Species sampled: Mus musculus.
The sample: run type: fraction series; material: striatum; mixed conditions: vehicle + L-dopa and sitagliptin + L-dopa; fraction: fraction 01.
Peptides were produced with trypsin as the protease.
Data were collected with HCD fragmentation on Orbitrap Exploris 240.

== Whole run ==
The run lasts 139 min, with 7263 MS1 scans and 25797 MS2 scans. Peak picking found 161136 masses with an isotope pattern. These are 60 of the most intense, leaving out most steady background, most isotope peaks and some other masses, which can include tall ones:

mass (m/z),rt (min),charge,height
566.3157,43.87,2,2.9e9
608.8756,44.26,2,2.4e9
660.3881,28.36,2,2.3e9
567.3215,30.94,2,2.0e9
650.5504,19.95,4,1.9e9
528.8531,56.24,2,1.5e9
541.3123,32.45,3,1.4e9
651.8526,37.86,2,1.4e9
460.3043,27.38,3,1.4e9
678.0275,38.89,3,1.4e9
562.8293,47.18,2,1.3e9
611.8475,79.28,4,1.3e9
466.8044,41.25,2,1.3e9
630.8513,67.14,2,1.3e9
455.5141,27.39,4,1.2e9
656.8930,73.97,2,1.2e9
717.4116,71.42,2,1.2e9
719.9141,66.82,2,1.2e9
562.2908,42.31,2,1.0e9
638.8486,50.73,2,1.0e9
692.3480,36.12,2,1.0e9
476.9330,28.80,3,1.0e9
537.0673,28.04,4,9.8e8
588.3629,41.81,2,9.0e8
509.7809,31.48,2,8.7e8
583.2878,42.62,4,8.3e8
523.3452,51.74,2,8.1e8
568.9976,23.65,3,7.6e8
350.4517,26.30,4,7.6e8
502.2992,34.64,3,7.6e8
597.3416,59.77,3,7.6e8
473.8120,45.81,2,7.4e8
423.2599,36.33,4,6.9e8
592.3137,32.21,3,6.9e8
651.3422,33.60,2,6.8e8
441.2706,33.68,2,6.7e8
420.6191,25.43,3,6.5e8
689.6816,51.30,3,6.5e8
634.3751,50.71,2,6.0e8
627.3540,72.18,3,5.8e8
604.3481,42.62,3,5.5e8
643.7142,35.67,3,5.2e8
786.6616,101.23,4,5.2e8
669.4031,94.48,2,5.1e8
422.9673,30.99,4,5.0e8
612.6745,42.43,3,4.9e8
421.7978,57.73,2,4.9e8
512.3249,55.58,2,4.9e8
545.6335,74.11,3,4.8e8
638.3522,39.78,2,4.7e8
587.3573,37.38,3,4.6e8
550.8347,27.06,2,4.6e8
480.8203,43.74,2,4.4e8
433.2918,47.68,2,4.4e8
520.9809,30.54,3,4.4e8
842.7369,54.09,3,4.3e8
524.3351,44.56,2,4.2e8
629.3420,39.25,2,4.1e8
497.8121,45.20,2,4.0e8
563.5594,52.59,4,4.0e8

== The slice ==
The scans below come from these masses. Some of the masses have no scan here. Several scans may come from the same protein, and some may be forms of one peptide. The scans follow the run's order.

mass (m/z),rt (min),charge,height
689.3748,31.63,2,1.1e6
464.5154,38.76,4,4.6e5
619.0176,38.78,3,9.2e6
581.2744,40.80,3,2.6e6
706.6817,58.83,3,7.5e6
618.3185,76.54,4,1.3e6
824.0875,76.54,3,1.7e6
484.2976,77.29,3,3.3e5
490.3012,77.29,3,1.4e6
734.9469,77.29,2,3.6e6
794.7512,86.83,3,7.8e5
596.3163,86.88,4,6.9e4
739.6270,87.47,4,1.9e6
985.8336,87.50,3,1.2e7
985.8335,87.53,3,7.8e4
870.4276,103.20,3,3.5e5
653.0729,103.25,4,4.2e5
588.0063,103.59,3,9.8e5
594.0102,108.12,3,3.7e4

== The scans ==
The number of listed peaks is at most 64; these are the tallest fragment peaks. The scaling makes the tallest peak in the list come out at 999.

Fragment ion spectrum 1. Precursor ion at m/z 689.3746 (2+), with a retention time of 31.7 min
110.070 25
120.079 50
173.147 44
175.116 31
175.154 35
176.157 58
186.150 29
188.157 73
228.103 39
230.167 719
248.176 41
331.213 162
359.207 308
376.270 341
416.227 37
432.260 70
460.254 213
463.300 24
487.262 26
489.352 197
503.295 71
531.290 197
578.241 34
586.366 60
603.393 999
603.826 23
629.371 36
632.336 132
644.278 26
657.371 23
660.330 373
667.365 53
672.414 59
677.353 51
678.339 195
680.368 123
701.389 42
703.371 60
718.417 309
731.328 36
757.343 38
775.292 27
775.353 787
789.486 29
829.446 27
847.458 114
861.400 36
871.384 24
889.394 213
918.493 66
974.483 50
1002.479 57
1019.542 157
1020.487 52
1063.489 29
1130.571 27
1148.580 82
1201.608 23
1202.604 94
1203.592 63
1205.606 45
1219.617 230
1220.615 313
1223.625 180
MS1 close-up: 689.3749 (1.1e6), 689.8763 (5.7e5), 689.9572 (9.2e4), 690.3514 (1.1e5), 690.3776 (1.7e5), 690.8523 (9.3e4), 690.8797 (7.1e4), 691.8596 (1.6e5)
Rank 1: [TMT6plex]-ETAEN[Deamidated]NLK[TMT6plex], probability 0.99
Protein: Heat shock protein 105 kDa (Hsph1, Q61699)
Interpreted peaks: 230.17 whole tag, 331.21 a1, 359.21 b1, 376.27 y1, 432.26 a2, 460.25 b2, 489.35 y2, 503.30 a3, 531.29 b3, 586.37 y3-NH3, 603.39 y3, 632.34 a4, 660.33 b4, 680.37 precursor-H2O^2+, 701.39 y4-NH3, 718.42 y4, 757.34 b5-H2O, 775.35 b5, 829.45 y5-H2O, 847.46 y5, 861.40 a6, 871.38 b6-H2O, 889.39 b6, 918.49 y6, 974.48 a7, 1002.48 b7, 1019.54 y7

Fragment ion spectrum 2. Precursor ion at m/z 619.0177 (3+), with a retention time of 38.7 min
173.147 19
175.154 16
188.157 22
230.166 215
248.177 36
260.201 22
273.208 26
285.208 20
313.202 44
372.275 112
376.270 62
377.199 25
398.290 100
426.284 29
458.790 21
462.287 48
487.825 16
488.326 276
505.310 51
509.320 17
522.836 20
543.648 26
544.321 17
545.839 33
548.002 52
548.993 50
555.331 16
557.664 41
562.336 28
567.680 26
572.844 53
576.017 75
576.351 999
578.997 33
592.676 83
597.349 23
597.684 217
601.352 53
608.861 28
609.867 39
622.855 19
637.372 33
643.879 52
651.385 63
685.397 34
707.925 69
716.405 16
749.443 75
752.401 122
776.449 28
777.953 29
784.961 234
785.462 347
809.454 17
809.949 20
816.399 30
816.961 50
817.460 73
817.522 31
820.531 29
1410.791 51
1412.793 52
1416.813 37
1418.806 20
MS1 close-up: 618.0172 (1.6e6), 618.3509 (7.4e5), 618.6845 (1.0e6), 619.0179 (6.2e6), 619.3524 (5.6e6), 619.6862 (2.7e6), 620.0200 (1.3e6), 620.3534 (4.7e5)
Rank 1: [TMT6plex]-M[Oxidation]IM[Oxidation]QDK[TMT6plex]LEK[TMT6plex], probability 0.90
Protein: Heat shock protein 105 kDa (Hsph1, Q61699) (or a close relative)
Interpreted peaks: 230.17 whole tag, 376.27 y1, 377.20 b1, 426.28 b2-CH4SO, 462.29 a2, 488.33 y4^2+, 505.31 y2, 545.84 y5^2+, 597.68 precursor-CH4SO^3+, 601.35 y6-NH3^2+, 609.87 y6^2+, 816.40 b5-CH4SO

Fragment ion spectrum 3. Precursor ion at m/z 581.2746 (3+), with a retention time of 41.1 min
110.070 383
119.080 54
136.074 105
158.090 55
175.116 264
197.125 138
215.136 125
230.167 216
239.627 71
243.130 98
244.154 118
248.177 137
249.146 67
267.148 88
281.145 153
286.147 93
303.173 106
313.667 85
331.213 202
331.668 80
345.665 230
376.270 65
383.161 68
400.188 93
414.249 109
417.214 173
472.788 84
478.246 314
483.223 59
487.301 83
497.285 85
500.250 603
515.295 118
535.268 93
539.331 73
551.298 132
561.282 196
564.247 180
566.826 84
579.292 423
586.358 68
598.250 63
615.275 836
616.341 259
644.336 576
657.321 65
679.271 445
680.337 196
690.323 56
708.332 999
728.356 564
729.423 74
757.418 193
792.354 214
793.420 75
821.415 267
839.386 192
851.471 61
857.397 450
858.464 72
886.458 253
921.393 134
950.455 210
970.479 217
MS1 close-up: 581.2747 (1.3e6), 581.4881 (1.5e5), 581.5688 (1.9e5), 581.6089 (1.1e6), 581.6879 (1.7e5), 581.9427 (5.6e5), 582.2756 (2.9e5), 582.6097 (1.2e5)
Rank 1: [TMT6plex]-TM[Oxidation]TELEIDM[Oxidation]NQR, probability 0.99
Protein: Ubiquitin carboxyl-terminal hydrolase 5 (Usp5, P56399)
Interpreted peaks: 158.09 y1-NH3, 175.12 y1, 230.17 whole tag, 286.15 y2-NH3, 303.17 y2, 331.21 b1, 400.19 y3-NH3, 414.25 b2-CH4SO, 417.21 y3, 478.25 b2, 500.25 y4-CH4SO, 515.30 b3-CH4SO, 551.30 a3, 561.28 b3-H2O, 564.25 y4, 579.29 b3, 615.28 y5-CH4SO, 644.34 b4-CH4SO, 679.27 y5, 680.34 a4, 690.32 b4-H2O, 708.33 b4, 728.36 y6-CH4SO, 757.42 b5-CH4SO, 792.35 y6, 793.42 a5, 821.42 b5, 857.40 y7-CH4SO, 886.46 b6-CH4SO, 921.39 y7, 950.46 b6, 970.48 y8-CH4SO

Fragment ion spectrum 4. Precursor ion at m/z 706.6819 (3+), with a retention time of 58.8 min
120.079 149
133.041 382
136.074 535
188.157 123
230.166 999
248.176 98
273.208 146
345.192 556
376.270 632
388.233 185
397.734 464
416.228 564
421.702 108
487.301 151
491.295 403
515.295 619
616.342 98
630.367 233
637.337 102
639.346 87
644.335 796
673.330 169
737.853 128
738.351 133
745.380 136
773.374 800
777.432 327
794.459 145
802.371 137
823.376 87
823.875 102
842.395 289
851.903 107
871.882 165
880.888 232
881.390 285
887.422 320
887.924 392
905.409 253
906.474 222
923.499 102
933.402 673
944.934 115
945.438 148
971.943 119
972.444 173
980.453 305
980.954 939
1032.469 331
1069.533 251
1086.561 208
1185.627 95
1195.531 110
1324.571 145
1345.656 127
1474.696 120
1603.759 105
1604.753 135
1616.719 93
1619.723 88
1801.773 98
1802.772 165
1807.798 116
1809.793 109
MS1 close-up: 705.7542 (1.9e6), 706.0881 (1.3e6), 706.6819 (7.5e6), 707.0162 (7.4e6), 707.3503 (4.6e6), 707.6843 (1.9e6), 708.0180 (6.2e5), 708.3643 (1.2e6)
Rank 1: [TMT6plex]-N[Deamidated]AVEEC[Carbamidomethyl]VYEFRDK[TMT6plex], probability 0.99
Protein: Heat shock protein 105 kDa (Hsph1, Q61699)
Interpreted peaks: 120.08 Imm-F, 133.04 Imm-C(cam), 136.07 Imm-Y, 230.17 whole tag, 345.19 b1, 376.27 y1, 388.23 a2, 397.73 y4^2+, 416.23 b2, 487.30 a3, 491.30 y2, 515.30 b3, 616.34 a4, 630.37 y3-NH3, 644.34 b4, 673.33 y8^2+, 737.85 y9^2+, 738.35 y9^2+ 13C, 745.38 a5, 773.37 b5, 777.43 y4-NH3, 794.46 y4, 802.37 y10^2+, 851.90 y11^2+, 871.88 b12^2+, 887.42 y12^2+, 887.92 y12^2+ 13C, 905.41 a6, 906.47 y5-NH3, 923.50 y5, 933.40 b6, 1032.47 b7, 1069.53 y6-NH3, 1086.56 y6, 1185.63 y7, 1195.53 b8, 1324.57 b9, 1345.66 y8, 1474.70 y9

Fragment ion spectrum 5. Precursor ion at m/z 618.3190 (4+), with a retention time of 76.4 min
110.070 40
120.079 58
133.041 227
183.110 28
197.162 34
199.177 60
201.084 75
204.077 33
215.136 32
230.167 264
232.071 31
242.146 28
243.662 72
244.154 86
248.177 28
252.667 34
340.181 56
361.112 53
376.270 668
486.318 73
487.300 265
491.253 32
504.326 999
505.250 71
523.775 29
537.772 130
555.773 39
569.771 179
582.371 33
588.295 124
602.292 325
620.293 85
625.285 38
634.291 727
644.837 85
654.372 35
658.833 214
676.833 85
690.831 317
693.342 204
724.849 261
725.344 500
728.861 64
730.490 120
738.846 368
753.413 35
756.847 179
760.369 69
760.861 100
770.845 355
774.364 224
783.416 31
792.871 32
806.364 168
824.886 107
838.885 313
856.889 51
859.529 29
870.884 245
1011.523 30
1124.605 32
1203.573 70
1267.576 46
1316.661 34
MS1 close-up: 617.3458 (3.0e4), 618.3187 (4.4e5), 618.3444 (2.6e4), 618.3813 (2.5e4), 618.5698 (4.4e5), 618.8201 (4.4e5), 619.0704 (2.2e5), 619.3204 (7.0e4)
Rank 1: [TMT6plex]-M[Oxidation]NRSQFEELC[Carbamidomethyl]AELLQK[TMT6plex], probability 0.99
Protein: Heat shock protein 105 kDa (Hsph1, Q61699)
Interpreted peaks: 120.08 Imm-F, 133.04 Imm-C(cam), 201.08 int(AE), 204.08 int(C[Carbamidomethyl]A-CO), 230.17 whole tag, 232.07 int(C[Carbamidomethyl]A), 242.15 int(LQ), 244.15 y2-NH3^2+, 252.67 y2^2+, 361.11 int(C[Carbamidomethyl]AE), 376.27 y1, 486.32 y2-H2O, 487.30 y2-NH3, 504.33 y2, 505.25 b6^2+, 569.77 b7^2+, 625.29 b8-H2O^2+, 634.29 b8^2+, 690.83 b9^2+, 730.49 y4, 770.85 b10^2+, 806.36 b11^2+, 859.53 y5, 870.88 b12^2+, 1203.57 b8-CH4SO, 1267.58 b8, 1316.66 b9-CH4SO

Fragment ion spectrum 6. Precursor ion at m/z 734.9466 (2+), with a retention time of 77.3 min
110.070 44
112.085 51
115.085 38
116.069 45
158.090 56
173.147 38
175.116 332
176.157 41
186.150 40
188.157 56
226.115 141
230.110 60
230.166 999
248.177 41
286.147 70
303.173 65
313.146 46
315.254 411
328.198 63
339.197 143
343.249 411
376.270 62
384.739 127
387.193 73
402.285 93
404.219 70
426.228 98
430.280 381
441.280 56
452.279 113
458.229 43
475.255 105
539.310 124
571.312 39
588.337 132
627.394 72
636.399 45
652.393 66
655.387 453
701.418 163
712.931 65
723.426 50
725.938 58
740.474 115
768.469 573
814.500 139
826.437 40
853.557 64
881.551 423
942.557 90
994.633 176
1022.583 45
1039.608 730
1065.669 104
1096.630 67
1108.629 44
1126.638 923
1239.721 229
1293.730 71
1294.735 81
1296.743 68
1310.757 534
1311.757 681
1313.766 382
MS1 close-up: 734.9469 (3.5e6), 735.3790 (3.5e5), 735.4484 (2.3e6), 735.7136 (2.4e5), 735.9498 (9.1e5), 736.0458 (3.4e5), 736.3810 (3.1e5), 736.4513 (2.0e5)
Rank 1: [TMT6plex]-ISPQLLLATQR, probability 0.99
Protein: Metal transporter CNNM3 (Cnnm3, Q32NY4)
Interpreted peaks: 112.09 Imm-R-NH3, 158.09 y1-NH3, 175.12 y1, 226.12 int(PQ), 230.11 int(TQ), 230.17 whole tag, 286.15 y2-NH3, 303.17 y2, 313.15 int(SPQ), 315.25 a1, 339.20 int(PQL), 343.25 b1, 387.19 y3-NH3, 402.29 a2, 404.22 y3, 426.23 int(SPQL), 430.28 b2, 452.28 int(PQLL), 458.23 y4-NH3, 475.26 y4, 571.31 y5-NH3, 588.34 y5, 627.39 a4, 636.40 int(PQLLLA), 655.39 b4, 701.42 y6, 725.94 precursor-H2O^2+, 740.47 a5, 768.47 b5, 814.50 y7, 853.56 a6, 881.55 b6, 942.56 y8, 994.63 b7, 1022.58 y9-NH3, 1039.61 y9, 1065.67 b8, 1108.63 y10-H2O, 1126.64 y10

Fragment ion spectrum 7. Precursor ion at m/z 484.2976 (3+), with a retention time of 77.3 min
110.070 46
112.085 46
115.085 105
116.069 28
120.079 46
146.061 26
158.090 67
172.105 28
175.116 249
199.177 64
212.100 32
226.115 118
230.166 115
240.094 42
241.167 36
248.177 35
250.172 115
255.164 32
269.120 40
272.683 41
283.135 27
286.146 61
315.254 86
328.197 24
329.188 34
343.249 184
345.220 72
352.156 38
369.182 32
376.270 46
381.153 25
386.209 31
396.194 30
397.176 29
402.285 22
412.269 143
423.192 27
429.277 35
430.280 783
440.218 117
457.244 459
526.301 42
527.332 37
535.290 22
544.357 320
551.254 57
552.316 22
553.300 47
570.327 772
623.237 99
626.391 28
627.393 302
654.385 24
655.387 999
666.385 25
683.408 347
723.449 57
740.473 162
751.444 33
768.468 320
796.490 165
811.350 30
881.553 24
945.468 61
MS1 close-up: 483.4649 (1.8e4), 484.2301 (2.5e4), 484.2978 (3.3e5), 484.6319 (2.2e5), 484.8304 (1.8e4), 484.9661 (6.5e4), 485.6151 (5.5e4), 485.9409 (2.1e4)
Against scan 6, the neutral mass is about 18.01 Da lighter. Shared peaks include that scan's b1, b2, b4, b5, b6 and y1. Moved by the same mass: that scan's y3 to 386.21, y4 to 457.24, y5 to 570.33, y6 to 683.41, y7 to 796.49.
Rank 1: [TMT6plex]-ISPQLLLAT[Dehydrated]QR, probability 0.90
Protein: Metal transporter CNNM3 (Cnnm3, Q32NY4)
Interpreted peaks: 112.09 Imm-R-NH3, 158.09 y1-NH3, 175.12 y1, 212.10 int(T[Dehydrated]Q), 226.12 int(PQ), 230.17 whole tag, 283.14 int(AT[Dehydrated]Q), 286.15 y2-NH3, 315.25 a1, 343.25 b1, 369.18 y3-NH3, 386.21 y3, 402.29 a2, 412.27 b2-H2O, 430.28 b2, 440.22 y4-NH3, 457.24 y4, 527.33 b3, 552.32 y5-H2O, 553.30 y5-NH3, 570.33 y5, 627.39 a4, 655.39 b4, 666.39 y6-NH3, 683.41 y6, 740.47 a5, 751.44 b5-NH3, 768.47 b5, 796.49 y7, 881.55 b6

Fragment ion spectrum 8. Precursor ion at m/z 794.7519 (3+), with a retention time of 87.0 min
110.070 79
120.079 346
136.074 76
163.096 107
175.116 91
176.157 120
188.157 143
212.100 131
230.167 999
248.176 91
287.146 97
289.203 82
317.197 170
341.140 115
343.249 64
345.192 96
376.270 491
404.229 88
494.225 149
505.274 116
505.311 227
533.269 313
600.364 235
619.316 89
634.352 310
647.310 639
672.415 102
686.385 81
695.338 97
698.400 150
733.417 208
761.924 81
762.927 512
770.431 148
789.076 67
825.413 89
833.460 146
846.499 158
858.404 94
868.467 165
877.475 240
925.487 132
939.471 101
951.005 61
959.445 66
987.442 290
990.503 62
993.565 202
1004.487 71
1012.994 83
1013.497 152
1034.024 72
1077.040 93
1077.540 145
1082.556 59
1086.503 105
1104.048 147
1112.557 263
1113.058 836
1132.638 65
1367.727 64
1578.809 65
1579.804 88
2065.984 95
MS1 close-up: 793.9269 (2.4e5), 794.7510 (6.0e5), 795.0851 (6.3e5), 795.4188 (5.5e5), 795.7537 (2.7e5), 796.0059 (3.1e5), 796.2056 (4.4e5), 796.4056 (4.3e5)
Rank 1: [TMT6plex]-SSENPNEVFRFLVEEK[TMT6plex], probability 0.99
Protein: Ubiquitin carboxyl-terminal hydrolase 5 (Usp5, P56399)
Interpreted peaks: 120.08 Imm-F, 212.10 int(NP), 230.17 whole tag, 289.20 a1, 317.20 b1, 341.14 int(ENP), 376.27 y1, 404.23 b2, 505.27 a3, 505.31 y2, 533.27 b3, 619.32 a4, 634.35 y3, 647.31 b4, 695.34 b10^2+, 698.40 y9^2+, 733.42 y4, 762.93 y10^2+, 789.08 precursor-NH3^3+, 825.41 b12^2+, 846.50 y5, 858.40 b6, 868.47 y12^2+, 925.49 y13^2+, 939.47 b14^2+, 959.45 a7, 987.44 b7, 993.57 y6, 1086.50 b8, 1132.64 y7-NH3

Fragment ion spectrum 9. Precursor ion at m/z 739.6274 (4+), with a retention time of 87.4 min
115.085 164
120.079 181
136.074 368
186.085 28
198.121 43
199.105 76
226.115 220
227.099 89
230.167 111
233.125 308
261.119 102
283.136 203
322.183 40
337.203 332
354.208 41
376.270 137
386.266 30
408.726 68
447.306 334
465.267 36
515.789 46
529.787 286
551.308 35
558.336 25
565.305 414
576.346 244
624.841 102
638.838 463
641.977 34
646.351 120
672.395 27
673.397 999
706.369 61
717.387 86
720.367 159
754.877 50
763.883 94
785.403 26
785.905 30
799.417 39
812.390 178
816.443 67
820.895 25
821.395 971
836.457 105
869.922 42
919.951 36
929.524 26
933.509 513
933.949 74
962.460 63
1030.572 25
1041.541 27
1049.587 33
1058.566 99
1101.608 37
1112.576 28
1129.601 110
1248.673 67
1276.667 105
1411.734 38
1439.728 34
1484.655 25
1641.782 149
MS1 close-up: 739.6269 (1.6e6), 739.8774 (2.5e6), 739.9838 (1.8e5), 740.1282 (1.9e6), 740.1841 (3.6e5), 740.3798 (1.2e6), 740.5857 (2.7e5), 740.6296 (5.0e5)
Rank 1: [TMT6plex]-RGPFELEAFYSDPQGVPYPEAK[TMT6plex], probability 0.99
Protein: Heat shock protein 105 kDa (Hsph1, Q61699)
Interpreted peaks: 120.08 Imm-F, 136.07 Imm-Y, 186.09 int(QG), 198.12 int(PQ-CO), 199.11 int(PE-CO), 226.12 int(PQ), 227.10 int(PE), 230.17 whole tag, 233.13 int(PY-CO), 261.12 int(PY), 283.14 int(PQG), 337.20 y4^2+, 376.27 y1, 386.27 b1, 408.73 b5^2+, 447.31 y2, 465.27 b6^2+, 529.79 b7^2+, 558.34 y3-H2O, 565.31 b8^2+, 576.35 y3, 638.84 b9^2+, 673.40 y4, 706.37 y11-H2O^2+, 720.37 b10^2+, 754.88 b11-H2O^2+, 763.88 b11^2+, 799.42 b5-NH3, 812.39 b12-H2O^2+, 816.44 b5, 821.40 b12^2+, 836.46 y5, 869.92 b13^2+, 929.52 b6, 933.51 y6, 933.95 b14^2+, 962.46 b15^2+, 1030.57 a7, 1041.54 b7-NH3, 1058.57 b7, 1101.61 a8, 1112.58 b8-NH3, 1129.60 b8, 1248.67 a9, 1276.67 b9, 1411.73 a10, 1439.73 b10, 1641.78 b12

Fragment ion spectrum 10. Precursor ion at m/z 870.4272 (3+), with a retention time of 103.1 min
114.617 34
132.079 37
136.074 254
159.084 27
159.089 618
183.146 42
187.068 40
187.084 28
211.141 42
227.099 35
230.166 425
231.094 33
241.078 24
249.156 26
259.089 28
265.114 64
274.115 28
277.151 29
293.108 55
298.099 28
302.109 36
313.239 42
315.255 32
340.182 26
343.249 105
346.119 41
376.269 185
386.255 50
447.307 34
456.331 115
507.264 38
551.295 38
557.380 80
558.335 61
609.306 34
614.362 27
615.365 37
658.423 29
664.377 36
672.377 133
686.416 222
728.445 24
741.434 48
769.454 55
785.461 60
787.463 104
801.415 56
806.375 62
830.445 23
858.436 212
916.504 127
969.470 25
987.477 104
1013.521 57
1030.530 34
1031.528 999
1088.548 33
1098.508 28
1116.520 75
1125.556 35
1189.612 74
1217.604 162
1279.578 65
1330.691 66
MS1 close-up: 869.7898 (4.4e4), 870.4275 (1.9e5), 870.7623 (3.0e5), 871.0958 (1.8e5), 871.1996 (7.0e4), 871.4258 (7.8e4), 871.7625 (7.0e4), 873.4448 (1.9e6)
Rank 1: [TMT6plex]-LLTETEDWLYEEGED[Dehydrated]QAK[TMT6plex], probability 0.90
Protein: Heat shock protein 105 kDa (Hsph1, Q61699)
Interpreted peaks: 136.07 Imm-Y, 159.09 Imm-W, 187.07 int(EG), 230.17 whole tag, 231.09 int(TE), 241.08 int(EE-H2O), 249.16 int(LY-CO), 259.09 int(EE), 265.11 int(YE-CO), 274.12 int(DW-CO), 277.15 int(LY), 293.11 int(YE), 302.11 int(DW), 315.26 a1, 343.25 b1, 346.12 int(TED), 376.27 y1, 447.31 y2, 456.33 b2, 557.38 b3, 558.34 y3-NH3, 658.42 a4, 672.38 y4, 686.42 b4, 769.45 b5-H2O, 787.46 b5, 801.42 y5, 858.44 y6, 916.50 b6, 969.47 y7-H2O, 987.48 y7, 1013.52 b7-H2O, 1031.53 b7, 1098.51 y8-H2O, 1116.52 y8, 1189.61 a8, 1217.60 b8, 1279.58 y9, 1330.69 b9

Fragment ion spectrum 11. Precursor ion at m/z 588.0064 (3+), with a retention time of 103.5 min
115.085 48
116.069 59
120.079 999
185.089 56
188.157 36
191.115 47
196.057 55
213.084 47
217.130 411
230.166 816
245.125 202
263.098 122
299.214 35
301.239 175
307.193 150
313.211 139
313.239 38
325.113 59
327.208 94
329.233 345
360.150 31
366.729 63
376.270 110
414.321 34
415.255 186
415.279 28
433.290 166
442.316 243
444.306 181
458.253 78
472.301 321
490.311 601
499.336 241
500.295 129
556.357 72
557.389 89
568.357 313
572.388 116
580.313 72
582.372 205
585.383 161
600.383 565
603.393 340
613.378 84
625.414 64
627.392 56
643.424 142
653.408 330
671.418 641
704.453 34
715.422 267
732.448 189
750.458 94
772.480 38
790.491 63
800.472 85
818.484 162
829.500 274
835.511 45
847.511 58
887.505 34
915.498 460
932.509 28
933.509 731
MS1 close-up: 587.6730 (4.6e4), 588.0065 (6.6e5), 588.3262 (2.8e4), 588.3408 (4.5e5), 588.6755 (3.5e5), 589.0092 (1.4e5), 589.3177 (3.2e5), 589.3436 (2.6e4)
Rank 1: no peptide assigned

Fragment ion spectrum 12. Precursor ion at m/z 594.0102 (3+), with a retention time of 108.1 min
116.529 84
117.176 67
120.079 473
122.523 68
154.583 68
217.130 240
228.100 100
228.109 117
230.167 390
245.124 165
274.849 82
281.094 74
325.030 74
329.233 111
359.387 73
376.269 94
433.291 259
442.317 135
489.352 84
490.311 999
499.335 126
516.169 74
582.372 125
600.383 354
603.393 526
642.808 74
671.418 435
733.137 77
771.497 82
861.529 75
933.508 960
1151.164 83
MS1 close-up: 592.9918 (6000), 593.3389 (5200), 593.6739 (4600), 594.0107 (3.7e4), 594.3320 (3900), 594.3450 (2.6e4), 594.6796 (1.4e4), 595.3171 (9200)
Rank 1: [TMT6plex]-VLGTAFDPFLGGK[TMT6plex], probability 0.99
Protein: Heat shock protein 105 kDa (Hsph1, Q61699)
Interpreted peaks: 120.08 Imm-F, 217.13 int(PF-CO), 230.17 whole tag, 245.12 int(PF), 329.23 b1, 376.27 y1, 433.29 y2, 442.32 b2, 490.31 y3, 499.34 b3, 582.37 b4-H2O, 600.38 b4, 603.39 y4, 671.42 b5, 933.51 b7

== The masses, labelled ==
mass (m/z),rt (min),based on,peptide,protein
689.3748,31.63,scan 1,[TMT6plex]-ETAEN[Deamidated]NLK[TMT6plex],Hsph1
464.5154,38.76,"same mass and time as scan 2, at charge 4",[TMT6plex]-M[Oxidation]IM[Oxidation]QDK[TMT6plex]LEK[TMT6plex],Hsph1 (or a close relative)
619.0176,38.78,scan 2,[TMT6plex]-M[Oxidation]IM[Oxidation]QDK[TMT6plex]LEK[TMT6plex],Hsph1 (or a close relative)
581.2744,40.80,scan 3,[TMT6plex]-TM[Oxidation]TELEIDM[Oxidation]NQR,Usp5
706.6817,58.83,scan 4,[TMT6plex]-N[Deamidated]AVEEC[Carbamidomethyl]VYEFRDK[TMT6plex],Hsph1
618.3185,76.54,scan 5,[TMT6plex]-M[Oxidation]NRSQFEELC[Carbamidomethyl]AELLQK[TMT6plex],Hsph1
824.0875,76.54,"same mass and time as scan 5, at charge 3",[TMT6plex]-M[Oxidation]NRSQFEELC[Carbamidomethyl]AELLQK[TMT6plex],Hsph1
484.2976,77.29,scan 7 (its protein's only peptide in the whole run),[TMT6plex]-ISPQLLLAT[Dehydrated]QR,Cnnm3 (rests on one peptide)
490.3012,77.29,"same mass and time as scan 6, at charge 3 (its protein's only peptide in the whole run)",[TMT6plex]-ISPQLLLATQR,Cnnm3 (rests on one peptide)
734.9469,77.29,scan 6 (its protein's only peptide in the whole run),[TMT6plex]-ISPQLLLATQR,Cnnm3 (rests on one peptide)
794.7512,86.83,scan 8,[TMT6plex]-SSENPNEVFRFLVEEK[TMT6plex],Usp5
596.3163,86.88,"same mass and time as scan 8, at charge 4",[TMT6plex]-SSENPNEVFRFLVEEK[TMT6plex],Usp5
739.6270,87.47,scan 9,[TMT6plex]-RGPFELEAFYSDPQGVPYPEAK[TMT6plex],Hsph1
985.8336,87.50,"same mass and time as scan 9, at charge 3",[TMT6plex]-RGPFELEAFYSDPQGVPYPEAK[TMT6plex],Hsph1
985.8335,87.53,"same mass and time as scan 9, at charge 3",[TMT6plex]-RGPFELEAFYSDPQGVPYPEAK[TMT6plex],Hsph1
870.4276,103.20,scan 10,[TMT6plex]-LLTETEDWLYEEGED[Dehydrated]QAK[TMT6plex],Hsph1
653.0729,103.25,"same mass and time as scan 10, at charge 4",[TMT6plex]-LLTETEDWLYEEGED[Dehydrated]QAK[TMT6plex],Hsph1
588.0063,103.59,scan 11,unassigned,-
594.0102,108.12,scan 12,[TMT6plex]-VLGTAFDPFLGGK[TMT6plex],Hsph1

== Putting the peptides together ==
- Scans 1, 2, 4, 5, 9, 10 and 12: 7 peptides of Heat shock protein 105 kDa (Hsph1, Q61699). These scans cover residues 127-134, 222-234, 301-316, 437-458, 622-630, 637-649 and 669-686 of its 858 residues. 1 of the peptides could also come from a close relative.
- Scans 3 and 8: 2 peptides of Ubiquitin carboxyl-terminal hydrolase 5 (Usp5, P56399). These scans cover residues 292-303 and 453-468 of its 858 residues.